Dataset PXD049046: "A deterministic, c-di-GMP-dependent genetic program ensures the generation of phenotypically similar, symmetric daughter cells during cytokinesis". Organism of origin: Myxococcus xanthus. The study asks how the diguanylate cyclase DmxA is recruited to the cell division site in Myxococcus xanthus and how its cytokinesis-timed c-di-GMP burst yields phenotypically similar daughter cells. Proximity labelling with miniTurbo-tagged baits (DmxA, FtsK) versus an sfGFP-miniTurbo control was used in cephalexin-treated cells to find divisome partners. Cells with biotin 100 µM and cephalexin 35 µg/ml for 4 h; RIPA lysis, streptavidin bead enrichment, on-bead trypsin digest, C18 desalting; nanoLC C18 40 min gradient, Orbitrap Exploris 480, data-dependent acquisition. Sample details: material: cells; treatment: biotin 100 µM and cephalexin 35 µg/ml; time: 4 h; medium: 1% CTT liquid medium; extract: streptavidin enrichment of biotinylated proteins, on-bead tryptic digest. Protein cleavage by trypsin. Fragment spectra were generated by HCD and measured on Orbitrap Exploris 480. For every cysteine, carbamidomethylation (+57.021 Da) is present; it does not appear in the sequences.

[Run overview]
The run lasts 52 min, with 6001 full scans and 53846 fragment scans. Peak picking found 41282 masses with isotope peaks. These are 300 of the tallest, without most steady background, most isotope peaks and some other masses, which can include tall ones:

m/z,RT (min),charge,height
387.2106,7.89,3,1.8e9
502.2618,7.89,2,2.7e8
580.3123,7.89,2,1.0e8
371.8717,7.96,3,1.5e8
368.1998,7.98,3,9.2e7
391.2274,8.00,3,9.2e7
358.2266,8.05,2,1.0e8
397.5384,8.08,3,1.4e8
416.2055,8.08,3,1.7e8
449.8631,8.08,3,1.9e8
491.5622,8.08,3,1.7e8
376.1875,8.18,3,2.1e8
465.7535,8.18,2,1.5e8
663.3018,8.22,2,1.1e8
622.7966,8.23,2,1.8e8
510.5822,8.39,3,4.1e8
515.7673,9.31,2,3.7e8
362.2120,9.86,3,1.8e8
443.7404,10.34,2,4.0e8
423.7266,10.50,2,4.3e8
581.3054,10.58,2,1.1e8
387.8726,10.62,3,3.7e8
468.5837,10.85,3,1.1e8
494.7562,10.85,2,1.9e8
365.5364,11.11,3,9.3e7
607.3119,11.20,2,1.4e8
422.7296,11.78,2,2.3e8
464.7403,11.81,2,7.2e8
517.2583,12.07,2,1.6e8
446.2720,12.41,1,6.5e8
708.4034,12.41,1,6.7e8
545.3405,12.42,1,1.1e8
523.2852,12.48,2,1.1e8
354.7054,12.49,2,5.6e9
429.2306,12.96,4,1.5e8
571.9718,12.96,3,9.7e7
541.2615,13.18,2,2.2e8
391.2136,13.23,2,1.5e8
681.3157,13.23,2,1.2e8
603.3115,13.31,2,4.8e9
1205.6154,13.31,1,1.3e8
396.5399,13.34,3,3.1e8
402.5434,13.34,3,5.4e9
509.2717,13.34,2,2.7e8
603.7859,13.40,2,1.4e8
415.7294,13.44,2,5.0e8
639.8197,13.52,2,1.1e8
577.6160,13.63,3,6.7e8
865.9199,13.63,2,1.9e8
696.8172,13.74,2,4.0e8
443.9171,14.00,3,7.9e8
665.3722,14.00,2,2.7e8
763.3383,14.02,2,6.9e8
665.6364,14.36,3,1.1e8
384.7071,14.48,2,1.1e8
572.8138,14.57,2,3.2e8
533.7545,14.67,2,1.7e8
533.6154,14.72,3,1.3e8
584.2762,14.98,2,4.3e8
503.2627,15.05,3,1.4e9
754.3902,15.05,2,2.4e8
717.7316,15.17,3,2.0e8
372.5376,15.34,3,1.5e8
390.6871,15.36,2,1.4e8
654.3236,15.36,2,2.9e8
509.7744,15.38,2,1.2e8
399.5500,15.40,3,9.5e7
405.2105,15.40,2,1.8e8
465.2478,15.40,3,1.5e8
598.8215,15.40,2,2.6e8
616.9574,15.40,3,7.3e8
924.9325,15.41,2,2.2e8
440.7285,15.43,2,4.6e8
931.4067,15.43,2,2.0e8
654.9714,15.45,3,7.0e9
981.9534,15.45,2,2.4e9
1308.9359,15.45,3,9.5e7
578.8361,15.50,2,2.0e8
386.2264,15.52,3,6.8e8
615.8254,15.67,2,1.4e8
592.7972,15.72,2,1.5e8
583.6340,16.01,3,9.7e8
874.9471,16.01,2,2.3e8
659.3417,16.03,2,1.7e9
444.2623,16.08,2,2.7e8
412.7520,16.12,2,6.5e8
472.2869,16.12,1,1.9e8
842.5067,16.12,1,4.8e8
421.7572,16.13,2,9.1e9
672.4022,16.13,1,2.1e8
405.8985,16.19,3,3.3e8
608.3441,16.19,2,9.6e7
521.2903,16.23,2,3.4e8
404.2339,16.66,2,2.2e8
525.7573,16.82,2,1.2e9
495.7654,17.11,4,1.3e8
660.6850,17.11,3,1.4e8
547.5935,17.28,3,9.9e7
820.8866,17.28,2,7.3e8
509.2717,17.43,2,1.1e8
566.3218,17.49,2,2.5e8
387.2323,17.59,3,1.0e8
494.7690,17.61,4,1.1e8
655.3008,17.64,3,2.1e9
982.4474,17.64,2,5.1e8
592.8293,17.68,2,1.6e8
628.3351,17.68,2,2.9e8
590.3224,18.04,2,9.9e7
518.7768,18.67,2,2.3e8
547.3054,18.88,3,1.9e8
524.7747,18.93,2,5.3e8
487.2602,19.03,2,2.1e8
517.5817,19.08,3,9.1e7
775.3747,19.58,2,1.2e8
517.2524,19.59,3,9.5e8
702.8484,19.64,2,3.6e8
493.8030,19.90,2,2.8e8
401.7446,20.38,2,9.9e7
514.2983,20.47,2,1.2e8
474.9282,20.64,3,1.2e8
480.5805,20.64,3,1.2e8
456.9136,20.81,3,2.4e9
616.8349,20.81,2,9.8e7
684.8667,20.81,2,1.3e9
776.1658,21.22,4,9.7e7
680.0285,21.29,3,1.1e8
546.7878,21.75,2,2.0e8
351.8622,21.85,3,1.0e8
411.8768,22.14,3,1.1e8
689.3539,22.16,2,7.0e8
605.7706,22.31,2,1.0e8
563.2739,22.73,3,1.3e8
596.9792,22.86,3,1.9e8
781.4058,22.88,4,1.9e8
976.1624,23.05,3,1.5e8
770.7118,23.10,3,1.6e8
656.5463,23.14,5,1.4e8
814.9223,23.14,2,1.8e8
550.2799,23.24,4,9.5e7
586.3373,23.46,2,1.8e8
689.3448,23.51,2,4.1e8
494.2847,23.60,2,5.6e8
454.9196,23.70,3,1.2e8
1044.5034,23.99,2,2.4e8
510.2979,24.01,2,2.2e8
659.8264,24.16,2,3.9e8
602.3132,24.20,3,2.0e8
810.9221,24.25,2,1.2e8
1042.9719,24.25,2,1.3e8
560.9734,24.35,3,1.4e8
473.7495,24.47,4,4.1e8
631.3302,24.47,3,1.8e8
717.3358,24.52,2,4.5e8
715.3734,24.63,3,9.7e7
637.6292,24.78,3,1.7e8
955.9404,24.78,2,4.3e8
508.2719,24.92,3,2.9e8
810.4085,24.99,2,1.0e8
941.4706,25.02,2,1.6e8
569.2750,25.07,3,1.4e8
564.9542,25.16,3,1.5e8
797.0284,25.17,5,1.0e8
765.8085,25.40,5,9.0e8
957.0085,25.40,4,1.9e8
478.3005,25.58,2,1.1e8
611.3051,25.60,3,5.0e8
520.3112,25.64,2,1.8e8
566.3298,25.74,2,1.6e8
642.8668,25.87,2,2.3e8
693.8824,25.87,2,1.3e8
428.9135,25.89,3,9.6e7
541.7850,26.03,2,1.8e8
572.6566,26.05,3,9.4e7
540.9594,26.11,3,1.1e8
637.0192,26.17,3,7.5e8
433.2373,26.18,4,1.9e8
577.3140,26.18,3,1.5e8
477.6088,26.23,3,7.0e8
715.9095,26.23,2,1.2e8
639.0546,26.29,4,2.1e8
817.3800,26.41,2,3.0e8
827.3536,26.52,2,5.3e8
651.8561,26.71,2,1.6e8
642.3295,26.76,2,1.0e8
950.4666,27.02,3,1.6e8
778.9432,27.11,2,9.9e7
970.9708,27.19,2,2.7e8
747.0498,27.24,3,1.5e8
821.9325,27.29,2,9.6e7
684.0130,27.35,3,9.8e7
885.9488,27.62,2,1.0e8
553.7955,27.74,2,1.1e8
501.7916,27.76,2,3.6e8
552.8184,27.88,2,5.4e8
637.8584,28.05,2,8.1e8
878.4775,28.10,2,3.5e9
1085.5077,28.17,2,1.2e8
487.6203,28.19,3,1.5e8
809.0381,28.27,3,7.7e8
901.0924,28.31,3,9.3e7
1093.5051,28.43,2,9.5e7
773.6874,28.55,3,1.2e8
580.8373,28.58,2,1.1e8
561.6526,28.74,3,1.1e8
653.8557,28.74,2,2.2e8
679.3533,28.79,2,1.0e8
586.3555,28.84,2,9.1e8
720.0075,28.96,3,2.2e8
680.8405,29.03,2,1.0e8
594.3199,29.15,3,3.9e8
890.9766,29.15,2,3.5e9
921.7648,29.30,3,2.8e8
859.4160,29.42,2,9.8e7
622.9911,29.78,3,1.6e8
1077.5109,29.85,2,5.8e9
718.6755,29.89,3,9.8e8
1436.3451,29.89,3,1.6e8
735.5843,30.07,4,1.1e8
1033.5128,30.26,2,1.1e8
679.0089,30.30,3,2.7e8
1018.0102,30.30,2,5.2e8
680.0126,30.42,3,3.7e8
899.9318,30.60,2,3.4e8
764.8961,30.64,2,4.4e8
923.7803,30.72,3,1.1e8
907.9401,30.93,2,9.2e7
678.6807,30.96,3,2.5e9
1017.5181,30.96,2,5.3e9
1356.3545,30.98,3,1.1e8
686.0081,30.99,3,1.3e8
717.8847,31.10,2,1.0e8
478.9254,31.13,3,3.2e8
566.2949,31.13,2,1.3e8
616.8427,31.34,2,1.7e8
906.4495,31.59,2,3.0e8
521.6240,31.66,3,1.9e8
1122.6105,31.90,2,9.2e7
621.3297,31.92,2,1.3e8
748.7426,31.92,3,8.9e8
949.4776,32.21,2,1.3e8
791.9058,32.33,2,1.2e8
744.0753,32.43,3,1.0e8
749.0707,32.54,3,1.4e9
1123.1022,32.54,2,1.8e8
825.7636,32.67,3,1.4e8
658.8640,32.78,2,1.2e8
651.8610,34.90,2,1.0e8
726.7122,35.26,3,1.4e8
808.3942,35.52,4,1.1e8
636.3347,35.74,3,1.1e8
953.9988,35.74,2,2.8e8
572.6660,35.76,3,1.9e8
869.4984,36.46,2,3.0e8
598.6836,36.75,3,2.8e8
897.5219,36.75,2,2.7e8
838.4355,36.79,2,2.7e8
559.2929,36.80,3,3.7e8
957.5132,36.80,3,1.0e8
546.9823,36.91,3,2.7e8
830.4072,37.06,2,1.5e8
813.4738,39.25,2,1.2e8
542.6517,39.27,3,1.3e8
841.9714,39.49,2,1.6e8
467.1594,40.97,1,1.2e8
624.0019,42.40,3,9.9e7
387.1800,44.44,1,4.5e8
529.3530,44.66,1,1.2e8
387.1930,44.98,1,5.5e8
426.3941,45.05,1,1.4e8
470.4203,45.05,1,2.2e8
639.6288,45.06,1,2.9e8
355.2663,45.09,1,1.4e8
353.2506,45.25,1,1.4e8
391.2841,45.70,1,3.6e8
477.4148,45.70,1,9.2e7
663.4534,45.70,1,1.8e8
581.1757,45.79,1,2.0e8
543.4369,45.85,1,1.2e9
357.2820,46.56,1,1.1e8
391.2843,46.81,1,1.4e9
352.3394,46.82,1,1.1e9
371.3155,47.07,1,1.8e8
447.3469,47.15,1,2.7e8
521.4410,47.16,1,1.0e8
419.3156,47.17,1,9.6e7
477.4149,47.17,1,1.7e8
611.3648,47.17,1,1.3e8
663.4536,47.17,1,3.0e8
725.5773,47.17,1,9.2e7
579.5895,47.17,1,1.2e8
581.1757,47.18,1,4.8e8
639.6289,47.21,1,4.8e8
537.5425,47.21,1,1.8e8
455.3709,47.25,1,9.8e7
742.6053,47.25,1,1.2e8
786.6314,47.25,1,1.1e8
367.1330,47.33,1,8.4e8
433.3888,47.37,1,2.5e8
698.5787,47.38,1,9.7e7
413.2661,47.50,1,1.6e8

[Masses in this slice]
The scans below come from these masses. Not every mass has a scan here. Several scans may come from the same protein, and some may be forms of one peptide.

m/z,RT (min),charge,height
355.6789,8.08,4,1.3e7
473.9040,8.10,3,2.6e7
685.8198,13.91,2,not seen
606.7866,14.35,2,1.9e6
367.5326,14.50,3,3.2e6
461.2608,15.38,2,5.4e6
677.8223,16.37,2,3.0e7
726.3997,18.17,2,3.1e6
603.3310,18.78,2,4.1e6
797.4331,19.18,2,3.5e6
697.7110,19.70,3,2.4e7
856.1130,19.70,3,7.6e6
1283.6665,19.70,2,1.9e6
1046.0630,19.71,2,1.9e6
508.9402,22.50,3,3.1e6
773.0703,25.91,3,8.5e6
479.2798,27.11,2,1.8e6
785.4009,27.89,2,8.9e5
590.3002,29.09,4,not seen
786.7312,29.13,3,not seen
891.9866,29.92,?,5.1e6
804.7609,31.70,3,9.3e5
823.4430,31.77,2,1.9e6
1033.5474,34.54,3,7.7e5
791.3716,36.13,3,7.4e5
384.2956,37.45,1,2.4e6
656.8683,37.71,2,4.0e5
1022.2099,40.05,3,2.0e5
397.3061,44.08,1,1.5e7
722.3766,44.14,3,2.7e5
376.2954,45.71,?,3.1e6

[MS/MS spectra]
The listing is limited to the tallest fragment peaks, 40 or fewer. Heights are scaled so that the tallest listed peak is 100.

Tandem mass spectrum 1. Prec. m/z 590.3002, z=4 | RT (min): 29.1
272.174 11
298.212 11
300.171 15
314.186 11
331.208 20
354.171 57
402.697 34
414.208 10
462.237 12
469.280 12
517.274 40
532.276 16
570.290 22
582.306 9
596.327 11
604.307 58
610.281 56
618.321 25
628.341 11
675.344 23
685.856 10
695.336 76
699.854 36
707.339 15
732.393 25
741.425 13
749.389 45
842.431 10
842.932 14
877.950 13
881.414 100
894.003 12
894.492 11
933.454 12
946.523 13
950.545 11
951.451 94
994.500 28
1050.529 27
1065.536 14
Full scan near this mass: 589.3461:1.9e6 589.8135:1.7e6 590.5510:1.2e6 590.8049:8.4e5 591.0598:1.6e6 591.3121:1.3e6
Explained peaks:
  331.21 y3 +GVR
  517.27 y5 +GE
  604.31 y6 +S
  675.34 y7 +A
  414.21 b3 +RQE
  628.34 b5 +LT
  741.43 b6 +L
  618.32 b10²⁺
  699.85 b11²⁺ +Y
  749.39 b12²⁺ +V
  842.43 b13²⁺ +W
  877.95 b14²⁺ +A
  314.19 y3-NH3
  842.93 b13²⁺ isotope
Putative peptide: RQELTLLEDHYVWASGEGVR (almost certain, 99%)
Protein: Uncharacterized protein (MXAN_0745, Q1DEB2)
Further peaks fit a co-eluting peptide: LAIWYDELR, charge 2, m/z 589.82; its peaks: b3 298.21, y4 532.28, y5 695.34, y6 881.41, y7 994.50, y8 1065.54

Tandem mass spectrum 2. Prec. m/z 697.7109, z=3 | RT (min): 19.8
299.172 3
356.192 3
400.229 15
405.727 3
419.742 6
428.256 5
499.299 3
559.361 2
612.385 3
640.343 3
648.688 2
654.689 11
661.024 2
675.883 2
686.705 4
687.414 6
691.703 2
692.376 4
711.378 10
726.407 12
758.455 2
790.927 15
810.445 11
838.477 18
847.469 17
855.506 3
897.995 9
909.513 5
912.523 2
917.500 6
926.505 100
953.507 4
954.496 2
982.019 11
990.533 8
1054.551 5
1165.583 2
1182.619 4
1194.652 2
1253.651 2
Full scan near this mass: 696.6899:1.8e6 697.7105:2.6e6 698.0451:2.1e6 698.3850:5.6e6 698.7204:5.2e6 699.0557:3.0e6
Explained peaks:
  400.23 y3 +PQR
  499.30 y4 +V
  612.39 y5 +L
  838.48 y7 +PE
  419.74 y7²⁺
  953.51 y8 +D
  1054.55 y9 +T
  1182.62 y10 +Q
  640.34 b8
  711.38 b9 +A
  356.19 b9²⁺
  810.45 b10 +V
  405.73 b10²⁺
  909.51 b11 +V
  1253.65 b14 +QTD
  1165.58 y10-NH3
  691.70 p-H2O³⁺
Putative peptide: GGGKPTAAAVVQTDPELVPQR (almost certain, 99%)
Protein: Uncharacterized protein (MXAN_0745, Q1DEB2)

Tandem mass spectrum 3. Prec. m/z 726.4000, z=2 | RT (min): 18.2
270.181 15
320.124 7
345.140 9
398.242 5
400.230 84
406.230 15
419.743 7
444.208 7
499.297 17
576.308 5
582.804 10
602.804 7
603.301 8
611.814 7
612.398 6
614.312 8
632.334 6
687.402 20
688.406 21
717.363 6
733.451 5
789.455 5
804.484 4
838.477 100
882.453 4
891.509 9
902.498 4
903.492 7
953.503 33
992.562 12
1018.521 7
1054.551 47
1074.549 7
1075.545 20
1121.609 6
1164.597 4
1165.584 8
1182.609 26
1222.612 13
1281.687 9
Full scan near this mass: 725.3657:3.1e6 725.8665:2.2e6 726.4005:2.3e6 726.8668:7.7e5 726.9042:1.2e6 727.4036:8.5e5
Compared with scan 2, the neutral mass is about 639.33 Da lighter. The peaks in common include scan 2's y3, y7, y7²⁺, y9 and y10. Shifted by that mass: that scan's b11 to 270.18 (b3 here), b14 to 614.31 (b6 here).
Explained peaks:
  400.23 y3 +PQR
  838.48 y7
  419.74 y7²⁺
  1054.55 y9 +TD
  1182.61 y10 +Q
  1281.69 y11 +V
  270.18 b3 +AVV
  398.24 b4 +Q
  614.31 b6 +TD
  953.50 b9 +PEL
  1164.60 y10-H2O
  1165.58 y10-NH3
  582.80 y10-H2O²⁺
  632.33 y11-H2O²⁺
  345.14 internal QTD
  444.21 internal VQTD
Putative peptide: AVVQTDPELVPQR (highly likely, 90%)
Protein: Uncharacterized protein (MXAN_0745, Q1DEB2)

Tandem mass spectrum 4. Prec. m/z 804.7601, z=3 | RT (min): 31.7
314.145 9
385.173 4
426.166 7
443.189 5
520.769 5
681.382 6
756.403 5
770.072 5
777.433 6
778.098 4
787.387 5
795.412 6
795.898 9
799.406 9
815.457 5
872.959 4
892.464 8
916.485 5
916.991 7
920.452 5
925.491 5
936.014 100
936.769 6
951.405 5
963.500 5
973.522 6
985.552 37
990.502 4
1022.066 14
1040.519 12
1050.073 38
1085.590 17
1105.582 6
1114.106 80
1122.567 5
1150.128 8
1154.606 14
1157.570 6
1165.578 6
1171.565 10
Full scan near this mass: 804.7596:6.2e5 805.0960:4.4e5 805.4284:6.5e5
Explained peaks:
  936.01 y16²⁺
  985.55 y17²⁺ +V
  1050.07 y18²⁺ +E
  1085.59 y19²⁺ +A
  1114.11 y20²⁺ +G
  314.15 b4
  443.19 b5 +E
  1105.58 y20-NH3²⁺
  426.17 b5-NH3
Putative peptide: NAGAEVPYTILRPDRIPCGITV (about even, 60%) or none of these (about even, 40%)
Protein: Lipoxygenase family protein (MXAN_1744, Q1DBH9), if the peptide is right

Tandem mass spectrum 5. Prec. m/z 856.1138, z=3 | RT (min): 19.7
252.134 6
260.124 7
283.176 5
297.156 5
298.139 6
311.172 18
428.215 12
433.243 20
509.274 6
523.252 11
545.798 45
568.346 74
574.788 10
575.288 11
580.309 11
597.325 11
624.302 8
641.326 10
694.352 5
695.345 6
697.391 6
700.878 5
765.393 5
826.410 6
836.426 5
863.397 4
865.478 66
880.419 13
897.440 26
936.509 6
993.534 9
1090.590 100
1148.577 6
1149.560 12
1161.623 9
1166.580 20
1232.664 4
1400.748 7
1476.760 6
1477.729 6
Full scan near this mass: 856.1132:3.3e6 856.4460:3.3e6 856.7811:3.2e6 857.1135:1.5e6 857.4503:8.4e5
Explained peaks:
  568.35 y5
  697.39 y6 +E
  865.48 y8 +PA
  433.24 y8²⁺
  936.51 y9 +A
  993.53 y10 +G
  1090.59 y11 +P
  545.80 y11²⁺
  1161.62 y12 +A
  1232.66 y13 +A
  1400.75 y15 +PA
  700.88 y15²⁺
  428.22 b4
  641.33 b6 +NV
  826.41 b8 +AN
  897.44 b9 +A
  1166.58 b12 +PTA
  1476.76 b16
  624.30 b6-NH3
  694.35 b7-H2O
  695.35 b7-NH3
  880.42 b9-NH3
  1148.58 b12-H2O
  1149.56 b12-NH3
  297.16 internal AAPG
  298.14 internal PAE
  311.17 internal APAA
  509.27 internal PTAPAA
  523.25 internal PGAPAE
Putative peptide: LNAENVANAPTAPAAAPGAPAEPPVQK (almost certain, 99%)
Protein: DSBA-like thioredoxin domain protein (MXAN_3206, Q1D7G6)

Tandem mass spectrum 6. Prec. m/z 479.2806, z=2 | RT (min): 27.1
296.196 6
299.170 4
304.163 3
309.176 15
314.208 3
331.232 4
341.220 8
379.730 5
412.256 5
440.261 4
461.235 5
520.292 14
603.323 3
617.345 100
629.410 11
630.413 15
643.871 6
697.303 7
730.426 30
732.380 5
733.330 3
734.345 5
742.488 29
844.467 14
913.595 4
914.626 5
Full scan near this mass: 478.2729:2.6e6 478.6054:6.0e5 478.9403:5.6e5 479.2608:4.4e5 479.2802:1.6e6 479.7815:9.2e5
Explained peaks:
  520.29 y4
  617.35 y5 +P
  309.18 y5²⁺
  730.43 y6 +L
  844.47 y7 +N
  341.22 b3 +LNL
Putative peptide: LNLPMLTR (almost certain, 98%)
Protein: Lipoxygenase family protein (MXAN_1744, Q1DBH9)

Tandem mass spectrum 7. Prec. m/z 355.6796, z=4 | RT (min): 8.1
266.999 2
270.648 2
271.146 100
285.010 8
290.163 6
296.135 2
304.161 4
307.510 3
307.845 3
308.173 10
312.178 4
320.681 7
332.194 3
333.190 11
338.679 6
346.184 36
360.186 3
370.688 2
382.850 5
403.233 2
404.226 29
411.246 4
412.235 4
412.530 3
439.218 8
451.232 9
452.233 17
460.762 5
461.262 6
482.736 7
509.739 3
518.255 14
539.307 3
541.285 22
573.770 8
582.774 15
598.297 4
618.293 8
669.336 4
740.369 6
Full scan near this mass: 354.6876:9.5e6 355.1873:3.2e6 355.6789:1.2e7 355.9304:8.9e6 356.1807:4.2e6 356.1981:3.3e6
Explained peaks:
  332.19 y3 +QGK
  598.30 y5 +HE
  669.34 y6 +A
  740.37 y7 +A
  370.69 y7²⁺
  439.22 y8²⁺ +H
  482.74 y9²⁺ +S
  518.26 y10²⁺ +A
  582.77 y11²⁺ +E
  618.29 y12²⁺ +A
  412.53 y12³⁺
  509.74 y10-NH3²⁺
  573.77 y11-H2O²⁺
  296.14 internal ASH
Putative peptide: LAAEASHAAHEQGK (almost certain, 99%)
Protein: DSBA-like thioredoxin domain protein (MXAN_3206, Q1D7G6)

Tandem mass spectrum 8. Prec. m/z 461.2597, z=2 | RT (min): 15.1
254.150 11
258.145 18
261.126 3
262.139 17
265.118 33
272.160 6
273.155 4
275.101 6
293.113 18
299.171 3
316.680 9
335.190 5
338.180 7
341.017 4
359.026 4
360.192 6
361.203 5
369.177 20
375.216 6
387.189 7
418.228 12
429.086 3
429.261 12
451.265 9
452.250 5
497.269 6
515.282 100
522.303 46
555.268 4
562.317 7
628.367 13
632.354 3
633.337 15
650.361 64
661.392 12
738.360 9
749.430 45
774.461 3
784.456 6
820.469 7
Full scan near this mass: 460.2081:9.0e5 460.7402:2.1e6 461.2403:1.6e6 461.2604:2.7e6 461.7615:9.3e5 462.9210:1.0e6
Explained peaks:
  338.18 y2 +YR
  451.27 y3 +L
  522.30 y4 +A
  650.36 y5 +Q
  749.43 y6 +V
  375.22 y6²⁺
  820.47 y7 +A
  272.16 b3 +TAV
  633.34 y5-NH3
  254.15 b3-H2O
  299.17 internal AVQ
Putative peptide: TAVQALYR (almost certain, 99%)
Protein: Uncharacterized protein (MXAN_0745, Q1DEB2)

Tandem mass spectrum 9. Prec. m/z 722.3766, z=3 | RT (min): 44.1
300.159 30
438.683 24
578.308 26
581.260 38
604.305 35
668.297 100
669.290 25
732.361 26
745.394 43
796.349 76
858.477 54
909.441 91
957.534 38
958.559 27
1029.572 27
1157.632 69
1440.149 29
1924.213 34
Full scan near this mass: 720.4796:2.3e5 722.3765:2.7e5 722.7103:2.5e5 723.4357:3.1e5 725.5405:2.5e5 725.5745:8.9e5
Explained peaks:
  581.26 y5
  668.30 y6 +S
  796.35 y7 +Q
  909.44 y8 +L
  745.39 b7
  858.48 b8 +I
  957.53 b9 +V
  1157.63 b11 +AE
  732.36 y7-CH4SO
  300.16 internal VAE
Putative peptide: LFGANELIVAEVLQSAESM(ox)K (highly likely, 90%)
Protein: Methionine synthase (metH, Q1DAW7)

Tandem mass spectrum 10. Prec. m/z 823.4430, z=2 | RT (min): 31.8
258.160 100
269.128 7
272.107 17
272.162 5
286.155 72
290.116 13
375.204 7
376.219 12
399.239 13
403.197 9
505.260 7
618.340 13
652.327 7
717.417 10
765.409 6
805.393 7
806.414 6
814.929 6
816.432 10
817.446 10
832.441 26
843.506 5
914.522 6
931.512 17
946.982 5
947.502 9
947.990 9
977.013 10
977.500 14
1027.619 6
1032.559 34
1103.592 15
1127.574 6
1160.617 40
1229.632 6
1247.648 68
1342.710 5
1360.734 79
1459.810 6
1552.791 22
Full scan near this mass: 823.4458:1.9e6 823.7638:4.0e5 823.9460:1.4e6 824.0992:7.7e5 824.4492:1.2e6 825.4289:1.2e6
Explained peaks:
  376.22 y4
  505.26 y5 +E
  618.34 y6 +L
  717.42 y7 +V
  832.44 y8 +D
  931.51 y9 +V
  1032.56 y10 +T
  1103.59 y11 +A
  1160.62 y12 +G
  1247.65 y13 +S
  1360.73 y14 +L
  1459.81 y15 +V
  286.16 b2 +WV
  399.24 b3 +L
  1229.63 y13-H2O
  258.16 a2
  814.93 p-NH3²⁺
  272.16 internal ATV
Putative peptide: WVLSGATVDVLEGTAK (almost certain, 99%)
Protein: Lipoxygenase family protein (MXAN_1744, Q1DBH9)
Further peaks fit a co-eluting peptide: MSALLGNTKPGASLSFQLYQDVK, charge 3, m/z 823.43; its peaks: b3 290.12, y5 652.33, y6 765.41, y9 1127.57, y14 1552.79

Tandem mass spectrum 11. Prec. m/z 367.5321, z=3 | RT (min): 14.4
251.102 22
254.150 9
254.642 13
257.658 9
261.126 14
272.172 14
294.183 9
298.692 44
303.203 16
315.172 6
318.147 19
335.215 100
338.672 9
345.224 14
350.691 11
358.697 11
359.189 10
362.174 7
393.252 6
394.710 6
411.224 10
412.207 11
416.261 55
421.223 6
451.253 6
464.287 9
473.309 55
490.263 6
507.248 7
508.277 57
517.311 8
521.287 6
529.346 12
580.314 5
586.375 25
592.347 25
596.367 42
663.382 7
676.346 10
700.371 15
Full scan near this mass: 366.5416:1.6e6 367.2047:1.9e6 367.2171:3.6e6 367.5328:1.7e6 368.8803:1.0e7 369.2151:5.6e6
Explained peaks:
  272.17 y2 +PR
  257.66 y4²⁺ +NK
  315.17 y5²⁺ +D
  700.37 y6 +A
  350.69 y6²⁺
Putative peptide: WTLADNKPR (highly likely, 90%)
Protein: Lipoxygenase family protein (MXAN_1744, Q1DBH9)

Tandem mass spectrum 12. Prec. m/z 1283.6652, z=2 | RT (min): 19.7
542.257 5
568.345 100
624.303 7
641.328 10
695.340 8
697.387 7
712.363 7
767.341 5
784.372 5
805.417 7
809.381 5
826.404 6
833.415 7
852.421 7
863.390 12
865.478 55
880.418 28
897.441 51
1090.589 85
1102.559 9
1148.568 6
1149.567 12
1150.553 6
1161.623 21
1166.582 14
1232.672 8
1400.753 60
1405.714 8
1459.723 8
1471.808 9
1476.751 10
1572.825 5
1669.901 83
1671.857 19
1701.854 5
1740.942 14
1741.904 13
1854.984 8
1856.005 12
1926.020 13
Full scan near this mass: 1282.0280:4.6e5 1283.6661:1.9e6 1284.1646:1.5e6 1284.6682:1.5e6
Same neutral mass as scan 5, in a different charge state and at about the same time. The peaks in common include that scan's b16, y5, y6, y8, y11, y12, y13 and y15.
Explained peaks:
  568.35 y5
  697.39 y6 +E
  865.48 y8 +PA
  1090.59 y11 +PGA
  1161.62 y12 +A
  1232.67 y13 +A
  1400.75 y15 +PA
  1471.81 y16 +A
  1572.83 y17 +T
  1669.90 y18 +P
  1740.94 y19 +A
  1854.98 y20 +N
  1926.02 y21 +A
  542.26 b5
  641.33 b6 +V
  712.36 b7 +A
  826.40 b8 +N
  897.44 b9 +A
  1166.58 b12 +PTA
  1405.71 b15 +PAA
  1476.75 b16 +A
  1701.85 b19 +PGA
  624.30 b6-NH3
  695.34 b7-NH3
  809.38 b8-NH3
  880.42 b9-NH3
  1148.57 b12-H2O
  1149.57 b12-NH3
  1459.72 b16-NH3
Putative peptide: LNAENVANAPTAPAAAPGAPAEPPVQK (almost certain, 99%)
Protein: DSBA-like thioredoxin domain protein (MXAN_3206, Q1D7G6)

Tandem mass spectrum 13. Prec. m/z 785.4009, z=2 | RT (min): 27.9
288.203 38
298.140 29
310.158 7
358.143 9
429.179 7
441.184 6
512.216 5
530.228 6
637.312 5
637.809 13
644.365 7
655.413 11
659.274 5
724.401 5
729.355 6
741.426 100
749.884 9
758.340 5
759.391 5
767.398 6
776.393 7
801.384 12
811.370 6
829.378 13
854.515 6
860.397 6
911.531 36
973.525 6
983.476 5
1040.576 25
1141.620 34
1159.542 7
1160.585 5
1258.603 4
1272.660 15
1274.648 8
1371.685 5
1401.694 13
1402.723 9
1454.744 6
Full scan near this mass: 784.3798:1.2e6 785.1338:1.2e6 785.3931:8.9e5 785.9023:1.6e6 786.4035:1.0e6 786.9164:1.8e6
Explained peaks:
  288.20 y2 +LR
  644.37 y6
  741.43 y7 +P
  854.52 y8 +L
  911.53 y9 +G
  1040.58 y10 +E
  1141.62 y11 +T
  1272.66 y12 +M
  1401.69 y13 +E
  749.88 y14²⁺ +P
  298.14 b3 +APE
  429.18 b4 +M
  530.23 b5 +T
  659.27 b6 +E
  829.38 b8 +GL
  724.40 y7-NH3
  512.22 b5-H2O
  811.37 b8-H2O
  801.38 a8
  776.39 p-H2O²⁺
  358.14 internal PEM
Putative peptide: APEMTEGLPGALDLR (almost certain, 99%)
Protein: Lipoxygenase family protein (MXAN_1744, Q1DBH9)

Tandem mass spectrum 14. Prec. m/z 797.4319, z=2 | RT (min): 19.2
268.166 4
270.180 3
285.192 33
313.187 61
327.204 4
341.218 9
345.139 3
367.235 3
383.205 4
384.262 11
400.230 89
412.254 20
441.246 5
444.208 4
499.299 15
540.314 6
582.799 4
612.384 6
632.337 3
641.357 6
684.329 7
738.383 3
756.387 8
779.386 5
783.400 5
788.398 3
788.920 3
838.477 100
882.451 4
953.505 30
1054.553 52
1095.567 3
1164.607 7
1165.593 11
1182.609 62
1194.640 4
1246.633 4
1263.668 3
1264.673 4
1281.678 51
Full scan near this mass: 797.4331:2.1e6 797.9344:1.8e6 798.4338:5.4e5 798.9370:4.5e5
Relative to scan 3, this peptide measures about 142.06 Da heavier. Recurring here: that scan's y3, y7, y9, y10 and y11. Moved by the same mass: that scan's b3 to 412.25 (b5 here), b4 to 540.31 (b6 here), b6 to 756.39 (b8 here), b9 to 1095.57 (b11 here).
Explained peaks:
  400.23 y3 +PQR
  499.30 y4 +V
  612.38 y5 +L
  838.48 y7 +PE
  953.51 y8 +D
  1054.55 y9 +T
  1182.61 y10 +Q
  1281.68 y11 +V
  313.19 b4
  412.25 b5 +V
  540.31 b6 +Q
  641.36 b7 +T
  756.39 b8 +D
  1095.57 b11 +PEL
  1194.64 b12 +V
  383.21 y3-NH3
  1164.61 y10-H2O
  1165.59 y10-NH3
  582.80 y10-H2O²⁺
  1263.67 y11-H2O
  632.34 y11-H2O²⁺
  738.38 b8-H2O
  285.19 a4
  384.26 a5
  788.92 p-NH3²⁺
  270.18 internal AVV
  327.20 internal VVQ
  341.22 internal AAVV
  345.14 internal QTD
  444.21 internal VQTD
  1264.67 y11-H2O isotope
Putative peptide: AAAVVQTDPELVPQR (almost certain, 99%)
Protein: Uncharacterized protein (MXAN_0745, Q1DEB2)

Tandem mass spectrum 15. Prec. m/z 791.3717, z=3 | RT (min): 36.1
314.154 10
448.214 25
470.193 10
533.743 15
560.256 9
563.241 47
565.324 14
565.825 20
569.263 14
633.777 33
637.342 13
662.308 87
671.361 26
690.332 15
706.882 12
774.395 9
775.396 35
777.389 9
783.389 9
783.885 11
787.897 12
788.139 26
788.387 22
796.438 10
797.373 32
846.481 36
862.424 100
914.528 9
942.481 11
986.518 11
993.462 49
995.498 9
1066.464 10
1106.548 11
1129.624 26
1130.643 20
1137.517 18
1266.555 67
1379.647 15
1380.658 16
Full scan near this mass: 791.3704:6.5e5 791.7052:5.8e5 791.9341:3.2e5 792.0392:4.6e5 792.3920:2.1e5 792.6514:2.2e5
Explained peaks:
  448.21 y4
  563.24 y5 +D
  662.31 y6 +V
  775.40 y7 +L
  862.42 y8 +S
  993.46 y9 +M
  1106.55 y10 +L
  637.34 b5
  797.37 b6 +C
  1066.46 b9 +PDG
  533.74 b9²⁺
  1137.52 b10 +A
  569.26 b10²⁺
  1266.56 b11 +E
  633.78 b11²⁺
  1379.65 b12 +L
  690.33 b12²⁺
  560.26 b10-H2O²⁺
  1380.66 b12 isotope
Putative peptide: TVWHLCPDGAELMSLVDSEGR (almost certain, 99%)
Protein: Uncharacterized protein (MXAN_0745, Q1DEB2)

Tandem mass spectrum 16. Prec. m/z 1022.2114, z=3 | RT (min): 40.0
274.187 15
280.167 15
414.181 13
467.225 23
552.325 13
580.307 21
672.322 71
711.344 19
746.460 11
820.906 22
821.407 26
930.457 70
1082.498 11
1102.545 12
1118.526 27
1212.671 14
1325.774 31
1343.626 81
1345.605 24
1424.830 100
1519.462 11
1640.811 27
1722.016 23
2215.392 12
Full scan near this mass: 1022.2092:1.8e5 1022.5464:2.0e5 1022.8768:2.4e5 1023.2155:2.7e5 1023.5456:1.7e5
Explained peaks:
  274.19 y2 +VR
  930.46 y8
  1118.53 y10 +GM
  1343.63 y12 +PQ
  672.32 y12²⁺
  1640.81 y15 +PSL
  820.91 y15²⁺
  467.23 b5
  580.31 b6 +I
  1212.67 b12
  1325.77 b13 +L
  1424.83 b14 +V
  1722.02 b17 +PSL
  414.18 internal PQGM
  821.41 y15²⁺ isotope
Putative peptide: (pyro)-QAVQGIAPLHITLVPSLPQGMPLTDDDVR (highly likely, 90%)
Protein: Lipoxygenase family protein (MXAN_1744, Q1DBH9)

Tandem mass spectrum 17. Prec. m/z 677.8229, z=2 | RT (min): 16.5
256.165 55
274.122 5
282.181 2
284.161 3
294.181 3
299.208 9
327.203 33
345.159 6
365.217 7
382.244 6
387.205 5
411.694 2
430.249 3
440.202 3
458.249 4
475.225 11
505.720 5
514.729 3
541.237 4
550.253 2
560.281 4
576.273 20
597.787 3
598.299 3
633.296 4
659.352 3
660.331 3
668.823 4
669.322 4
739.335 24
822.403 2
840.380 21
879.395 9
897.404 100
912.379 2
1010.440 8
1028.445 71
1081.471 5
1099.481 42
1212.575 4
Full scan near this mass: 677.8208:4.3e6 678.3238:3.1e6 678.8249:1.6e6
Explained peaks:
  475.23 y4
  576.27 y5 +T
  739.34 y6 +Y
  840.38 y7 +T
  897.40 y8 +G
  1028.45 y9 +M
  514.73 y9²⁺
  1099.48 y10 +A
  1212.58 y11 +L
  256.17 b3 +AAL
  327.20 b4 +A
  411.69 y7-H2O²⁺
  879.40 y8-H2O
  440.20 y8-H2O²⁺
  1010.44 y9-H2O
  505.72 y9-H2O²⁺
  1081.47 y10-H2O
  541.24 y10-H2O²⁺
  597.79 y11-H2O²⁺
  633.30 y12-H2O²⁺
  598.30 b7-H2O
  299.21 a4
  668.82 p-H2O²⁺
  387.21 internal ALAM
  669.32 p-H2O²⁺ isotope
Putative peptide: AALAMGTYTGQDR (almost certain, 99%)
Protein: Uncharacterized protein (MXAN_0745, Q1DEB2)

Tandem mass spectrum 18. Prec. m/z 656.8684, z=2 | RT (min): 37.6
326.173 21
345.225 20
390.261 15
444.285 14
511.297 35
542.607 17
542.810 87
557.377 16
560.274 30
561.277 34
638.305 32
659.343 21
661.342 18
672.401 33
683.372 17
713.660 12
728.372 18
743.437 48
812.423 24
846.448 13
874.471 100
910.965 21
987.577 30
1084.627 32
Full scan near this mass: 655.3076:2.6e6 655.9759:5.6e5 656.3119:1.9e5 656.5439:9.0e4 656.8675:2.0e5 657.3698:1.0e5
Explained peaks:
  345.23 y3 +IGR
  444.29 y4 +V
  557.38 y5 +L
  672.40 y6 +D
  743.44 y7 +A
  874.47 y8 +M
  987.58 y9 +L
  1084.63 y10 +P
  542.81 y10²⁺
  326.17 b3 +DLP
Putative peptide: DLPLMADLVIGR (almost certain, 99%)
Protein: 3',5'-cyclic-nucleotide phosphodiesterase (HNV28_24090, A0A4Y6CAX1)

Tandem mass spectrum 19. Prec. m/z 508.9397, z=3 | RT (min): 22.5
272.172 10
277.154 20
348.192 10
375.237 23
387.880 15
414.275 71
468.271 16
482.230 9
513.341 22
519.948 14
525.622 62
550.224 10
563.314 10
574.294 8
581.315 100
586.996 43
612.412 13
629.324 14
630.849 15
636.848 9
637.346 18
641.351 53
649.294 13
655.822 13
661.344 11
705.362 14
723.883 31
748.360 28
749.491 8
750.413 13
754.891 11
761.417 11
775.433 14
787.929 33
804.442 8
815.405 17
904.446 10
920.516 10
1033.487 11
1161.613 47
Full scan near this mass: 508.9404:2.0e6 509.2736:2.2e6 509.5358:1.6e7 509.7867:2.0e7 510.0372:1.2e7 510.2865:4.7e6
Explained peaks:
  750.41 y6
  920.52 y8 +GL
  277.15 y2-NH3
  636.85 y11-H2O²⁺
  637.35 y11-NH3²⁺
Putative peptide: YAQELGLNVDKFK (about even, 60%) or none of these (about even, 40%)
Protein: DSBA-like thioredoxin domain protein (MXAN_3206, Q1D7G6), if the peptide is right
Further peaks fit a co-eluting peptide: LYAIKGEVPEGEHVVPLGK, charge 4, m/z 509.54; its peaks: b3 348.19, y4 414.28, y5 513.34, y6 612.41, b7 775.43

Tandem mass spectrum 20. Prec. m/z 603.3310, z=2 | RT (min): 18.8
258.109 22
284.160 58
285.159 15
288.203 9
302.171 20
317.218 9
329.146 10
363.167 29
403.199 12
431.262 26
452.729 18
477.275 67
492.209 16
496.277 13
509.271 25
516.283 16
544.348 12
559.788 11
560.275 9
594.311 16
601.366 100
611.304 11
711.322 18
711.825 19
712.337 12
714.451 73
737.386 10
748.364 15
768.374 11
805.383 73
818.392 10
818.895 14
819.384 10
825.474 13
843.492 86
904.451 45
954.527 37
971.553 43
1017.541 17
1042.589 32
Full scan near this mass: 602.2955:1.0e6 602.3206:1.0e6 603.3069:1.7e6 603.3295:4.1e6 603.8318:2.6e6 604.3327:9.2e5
Explained peaks:
  317.22 y3 +VAK
  431.26 y4 +N
  544.35 y5 +L
  601.37 y6 +G
  714.45 y7 +L
  843.49 y8 +E
  971.55 y9 +Q
  1042.59 y10 +A
  363.17 b3 +YAQ
  492.21 b4 +E
  954.53 y9-NH3
  477.28 y9-H2O²⁺
  258.11 internal QE
  329.15 internal AQE
Putative peptide: YAQELGLNVAK (almost certain, 99%)
Protein: DSBA-like thioredoxin domain protein (MXAN_3206, Q1D7G6)
Further peaks fit a co-eluting peptide: STLVGHDTFTK, charge 2, m/z 603.31; its peaks: b3 302.17, y4 496.28, y5 611.30, y6 748.36, y7 805.38, y8 904.45, y9 1017.54

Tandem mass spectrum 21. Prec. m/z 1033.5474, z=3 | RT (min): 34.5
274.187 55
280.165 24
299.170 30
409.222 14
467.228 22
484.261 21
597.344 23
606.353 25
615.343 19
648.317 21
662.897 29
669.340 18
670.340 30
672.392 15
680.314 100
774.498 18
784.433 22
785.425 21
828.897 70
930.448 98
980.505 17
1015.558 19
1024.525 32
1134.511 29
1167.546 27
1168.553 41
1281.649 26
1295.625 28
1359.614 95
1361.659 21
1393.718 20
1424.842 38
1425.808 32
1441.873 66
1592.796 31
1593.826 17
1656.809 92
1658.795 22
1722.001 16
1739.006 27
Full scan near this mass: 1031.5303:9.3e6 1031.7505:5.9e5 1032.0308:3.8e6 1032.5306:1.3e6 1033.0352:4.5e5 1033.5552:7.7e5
Explained peaks:
  274.19 y2 +VR
  930.45 y8
  1134.51 y10 +GM(ox)
  1359.61 y12 +PQ
  680.31 y12²⁺
  1656.81 y15 +PSL
  828.90 y15²⁺
  299.17 b3 +QAV
  484.26 b5 +QG
  597.34 b6 +I
  1015.56 b10
  615.34 b12²⁺ +IT
  1441.87 b14 +LV
  1739.01 b17 +PSL
  1295.63 y12-CH4SO
  648.32 y12-CH4SO²⁺
  1592.80 y15-CH4SO
  409.22 b4-H2O
  467.23 b5-NH3
  606.35 b12-H2O²⁺
  662.90 b13-H2O²⁺
  1424.84 b14-NH3
  1722.00 b17-NH3
Putative peptide: QAVQGIAPLHITLVPSLPQGM(ox)PLTDDDVR isolated at M+1 (highly likely, 90%)
Protein: Lipoxygenase family protein (MXAN_1744, Q1DBH9)

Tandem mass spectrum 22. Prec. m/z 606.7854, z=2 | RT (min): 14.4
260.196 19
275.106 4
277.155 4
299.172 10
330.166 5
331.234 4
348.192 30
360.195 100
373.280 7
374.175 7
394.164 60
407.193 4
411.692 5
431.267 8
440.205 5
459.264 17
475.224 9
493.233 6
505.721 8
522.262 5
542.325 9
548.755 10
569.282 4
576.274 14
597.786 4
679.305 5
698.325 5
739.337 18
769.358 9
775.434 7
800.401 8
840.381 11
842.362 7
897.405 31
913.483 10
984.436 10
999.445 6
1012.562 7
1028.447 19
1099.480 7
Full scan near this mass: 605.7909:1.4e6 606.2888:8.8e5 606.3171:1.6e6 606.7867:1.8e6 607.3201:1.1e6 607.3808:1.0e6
Relative to scan 17, this peptide measures about 142.08 Da lighter. Recurring here: scan 17's y4, y5, y6, y7, y8, y9 and y10.
Explained peaks:
  475.22 y4
  576.27 y5 +T
  739.34 y6 +Y
  840.38 y7 +T
  897.41 y8 +G
  1028.45 y9 +M
  1099.48 y10 +A
  411.69 y7-H2O²⁺
  440.21 y8-H2O²⁺
  505.72 y9-H2O²⁺
  597.79 p-H2O²⁺
Putative peptide: LAMGTYTGQDR (almost certain, 99%)
Protein: Uncharacterized protein (MXAN_0745, Q1DEB2)

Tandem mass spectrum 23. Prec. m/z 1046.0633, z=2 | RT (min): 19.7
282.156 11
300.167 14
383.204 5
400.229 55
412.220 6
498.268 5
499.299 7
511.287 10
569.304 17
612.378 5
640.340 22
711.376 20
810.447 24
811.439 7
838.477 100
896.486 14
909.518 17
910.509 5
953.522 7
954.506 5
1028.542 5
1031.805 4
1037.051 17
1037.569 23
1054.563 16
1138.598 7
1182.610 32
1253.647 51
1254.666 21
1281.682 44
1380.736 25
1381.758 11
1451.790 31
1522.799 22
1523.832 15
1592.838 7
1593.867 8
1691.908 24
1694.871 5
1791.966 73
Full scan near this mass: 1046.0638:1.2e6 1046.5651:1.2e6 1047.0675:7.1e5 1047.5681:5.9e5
The same neutral mass as scan 2, at another charge and at about the same time. The peaks in common include scan 2's b14, y3, y4, y5, y7, y8, y9 and y10.
Explained peaks:
  400.23 y3 +PQR
  499.30 y4 +V
  612.38 y5 +L
  838.48 y7 +PE
  953.52 y8 +D
  1054.56 y9 +T
  1182.61 y10 +Q
  1281.68 y11 +V
  1380.74 y12 +V
  1451.79 y13 +A
  1522.80 y14 +A
  1593.87 y15 +A
  1791.97 y17 +PT
  896.49 y17²⁺
  300.17 b4
  498.27 b6 +PT
  569.30 b7 +A
  640.34 b8 +A
  711.38 b9 +A
  810.45 b10 +V
  909.52 b11 +V
  1037.57 b12 +Q
  1253.65 b14 +TD
  1592.84 b17 +PEL
  1691.91 b18 +V
  383.20 y3-NH3
  282.16 b4-H2O
  1037.05 p-H2O²⁺
  412.22 internal PTAAA
  511.29 internal PTAAAV
Putative peptide: GGGKPTAAAVVQTDPELVPQR (almost certain, 99%)
Protein: Uncharacterized protein (MXAN_0745, Q1DEB2)

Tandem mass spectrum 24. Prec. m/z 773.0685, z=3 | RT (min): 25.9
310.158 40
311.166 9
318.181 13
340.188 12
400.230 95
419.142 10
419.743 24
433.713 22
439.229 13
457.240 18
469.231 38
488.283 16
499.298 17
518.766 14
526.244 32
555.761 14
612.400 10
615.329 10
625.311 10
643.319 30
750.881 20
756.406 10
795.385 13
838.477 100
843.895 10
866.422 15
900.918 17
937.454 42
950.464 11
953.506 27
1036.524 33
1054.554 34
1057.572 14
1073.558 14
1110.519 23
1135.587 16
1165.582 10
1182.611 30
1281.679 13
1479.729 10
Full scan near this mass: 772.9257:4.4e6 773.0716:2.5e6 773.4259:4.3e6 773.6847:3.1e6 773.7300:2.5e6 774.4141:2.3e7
Explained peaks:
  400.23 y3 +PQR
  499.30 y4 +V
  838.48 y7 +PEL
  419.74 y7²⁺
  953.51 y8 +D
  1054.55 y9 +T
  1182.61 y10 +Q
  1281.68 y11 +V
  526.24 b4
  795.39 b7 +PTA
  866.42 b8 +A
  433.71 b8²⁺
  937.45 b9 +A
  469.23 b9²⁺
  1036.52 b10 +V
  518.77 b10²⁺
  1135.59 b11 +V
  1479.73 b14 +QTD
  1165.58 y10-NH3
  340.19 internal PEL
Putative peptide: GGGK(bio)PTAAAVVQTDPELVPQR (about even, 40%) or none of these (about even, 60%)
Protein: Uncharacterized protein (MXAN_0745, Q1DEB2), if the peptide is right

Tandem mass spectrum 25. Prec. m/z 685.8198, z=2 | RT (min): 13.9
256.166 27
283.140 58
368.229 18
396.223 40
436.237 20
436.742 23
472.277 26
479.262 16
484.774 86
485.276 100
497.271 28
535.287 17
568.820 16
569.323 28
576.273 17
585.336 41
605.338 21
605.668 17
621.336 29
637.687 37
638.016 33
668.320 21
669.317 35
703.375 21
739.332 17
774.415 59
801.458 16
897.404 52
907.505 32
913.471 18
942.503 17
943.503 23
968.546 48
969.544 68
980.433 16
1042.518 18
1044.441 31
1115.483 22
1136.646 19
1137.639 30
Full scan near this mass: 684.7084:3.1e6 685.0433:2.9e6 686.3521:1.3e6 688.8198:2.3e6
Compared with scan 17, the neutral mass is about 15.99 Da heavier. Recurring here: that scan's b3, y5, y6 and y8. Moved by the same mass: that scan's y9 to 1044.44, y10 to 1115.48.
Explained peaks:
  576.27 y5
  739.33 y6 +Y
  897.40 y8 +GT
  1044.44 y9 +M(ox)
  1115.48 y10 +A
  256.17 b3 +AAL
Putative peptide: AALAM(ox)GTYTGQDR (highly likely, 90%)
Protein: Uncharacterized protein (MXAN_0745, Q1DEB2)

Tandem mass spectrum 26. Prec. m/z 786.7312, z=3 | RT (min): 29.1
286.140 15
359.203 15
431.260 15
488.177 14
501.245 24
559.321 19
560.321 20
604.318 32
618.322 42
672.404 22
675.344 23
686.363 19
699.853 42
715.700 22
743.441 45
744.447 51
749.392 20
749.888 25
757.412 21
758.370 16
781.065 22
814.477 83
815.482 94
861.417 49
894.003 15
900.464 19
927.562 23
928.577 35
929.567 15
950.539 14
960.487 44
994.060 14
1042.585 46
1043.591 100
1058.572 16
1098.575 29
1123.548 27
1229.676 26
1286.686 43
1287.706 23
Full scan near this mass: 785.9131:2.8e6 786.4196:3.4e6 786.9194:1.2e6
Same neutral mass as scan 1, in a different charge state and at about the same time. Recurring here: that scan's b10²⁺, b11²⁺, b12²⁺ and y7.
Explained peaks:
  675.34 y7
  861.42 y8 +W
  960.49 y9 +V
  1123.55 y10 +Y
  1098.58 b9
  618.32 b10²⁺ +H
  699.85 b11²⁺ +Y
  749.39 b12²⁺ +V
  781.07 p-NH3³⁺
  749.89 b12²⁺ isotope
Putative peptide: RQELTLLEDHYVWASGEGVR (highly likely, 90%)
Protein: Uncharacterized protein (MXAN_0745, Q1DEB2)
Further peaks fit a co-eluting peptide: GVEGWDIAALQQGVK, charge 2, m/z 785.92; its peaks: b3 286.14, y4 431.26, y5 559.32, y6 672.40, y7 743.44, y8 814.48, y9 927.56, y10 1042.59

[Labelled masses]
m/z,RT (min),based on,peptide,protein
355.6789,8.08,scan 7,LAAEASHAAHEQGK,DSBA-like thioredoxin domain protein (Q1D7G6)
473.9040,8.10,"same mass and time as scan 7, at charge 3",LAAEASHAAHEQGK,DSBA-like thioredoxin domain protein (Q1D7G6)
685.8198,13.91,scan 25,AALAM(ox)GTYTGQDR,Uncharacterized protein (Q1DEB2)
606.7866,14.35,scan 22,LAMGTYTGQDR,Uncharacterized protein (Q1DEB2)
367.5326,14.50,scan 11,WTLADNKPR,Lipoxygenase family protein (Q1DBH9)
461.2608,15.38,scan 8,TAVQALYR,Uncharacterized protein (Q1DEB2)
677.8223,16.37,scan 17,AALAMGTYTGQDR,Uncharacterized protein (Q1DEB2)
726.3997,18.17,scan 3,AVVQTDPELVPQR,Uncharacterized protein (Q1DEB2)
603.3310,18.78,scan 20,YAQELGLNVAK,DSBA-like thioredoxin domain protein (Q1D7G6)
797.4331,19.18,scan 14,AAAVVQTDPELVPQR,Uncharacterized protein (Q1DEB2)
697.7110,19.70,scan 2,GGGKPTAAAVVQTDPELVPQR,Uncharacterized protein (Q1DEB2)
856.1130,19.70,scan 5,LNAENVANAPTAPAAAPGAPAEPPVQK,DSBA-like thioredoxin domain protein (Q1D7G6)
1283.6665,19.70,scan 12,LNAENVANAPTAPAAAPGAPAEPPVQK,DSBA-like thioredoxin domain protein (Q1D7G6)
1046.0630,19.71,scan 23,GGGKPTAAAVVQTDPELVPQR,Uncharacterized protein (Q1DEB2)
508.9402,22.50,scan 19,YAQELGLNVDKFK (uncertain),"DSBA-like thioredoxin domain protein (Q1D7G6), if the peptide is right"
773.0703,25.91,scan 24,GGGK(bio)PTAAAVVQTDPELVPQR (only a guess),"Uncharacterized protein (Q1DEB2), if the peptide is right"
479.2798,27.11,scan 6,LNLPMLTR,Lipoxygenase family protein (Q1DBH9)
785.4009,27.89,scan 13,APEMTEGLPGALDLR,Lipoxygenase family protein (Q1DBH9)
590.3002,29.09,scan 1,RQELTLLEDHYVWASGEGVR,Uncharacterized protein (Q1DEB2)
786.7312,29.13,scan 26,RQELTLLEDHYVWASGEGVR,Uncharacterized protein (Q1DEB2)
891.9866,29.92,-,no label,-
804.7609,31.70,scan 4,NAGAEVPYTILRPDRIPCGITV (uncertain),"Lipoxygenase family protein (Q1DBH9), if the peptide is right"
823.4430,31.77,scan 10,WVLSGATVDVLEGTAK,Lipoxygenase family protein (Q1DBH9)
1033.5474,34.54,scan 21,QAVQGIAPLHITLVPSLPQGM(ox)PLTDDDVR isolated at M+1,Lipoxygenase family protein (Q1DBH9)
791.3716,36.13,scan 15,TVWHLCPDGAELMSLVDSEGR,Uncharacterized protein (Q1DEB2)
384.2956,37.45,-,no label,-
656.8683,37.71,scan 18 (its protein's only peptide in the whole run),DLPLMADLVIGR,"3',5'-cyclic-nucleotide phosphodiesterase (A0A4Y6CAX1) (rests on one peptide)"
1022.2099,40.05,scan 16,(pyro)-QAVQGIAPLHITLVPSLPQGMPLTDDDVR,Lipoxygenase family protein (Q1DBH9)
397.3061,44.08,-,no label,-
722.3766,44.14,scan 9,LFGANELIVAEVLQSAESM(ox)K,metH
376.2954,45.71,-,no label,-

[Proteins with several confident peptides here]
- Scans 1, 2, 3, 8, 14, 15, 17, 22, 23, 25 and 26: 8 peptides of Uncharacterized protein (MXAN_0745, Q1DEB2). These scans cover residues 39-46, 61-81, 84-103, 110-130 and 134-146 of its 239 residues. Scan 24 may belong here too.
- Scans 5, 7, 12 and 20: 3 peptides of DSBA-like thioredoxin domain protein (MXAN_3206, Q1D7G6). These scans cover residues 226-239, 262-272 and 348-374 of its 551 residues. Scan 19 may belong here too.
- Scans 6, 10, 11, 13, 16 and 21: 5 peptides of Lipoxygenase family protein (MXAN_1744, Q1DBH9). These scans cover residues 101-116, 145-159, 191-198, 231-259 and 444-452 of its 675 residues. Scan 4 may belong here too.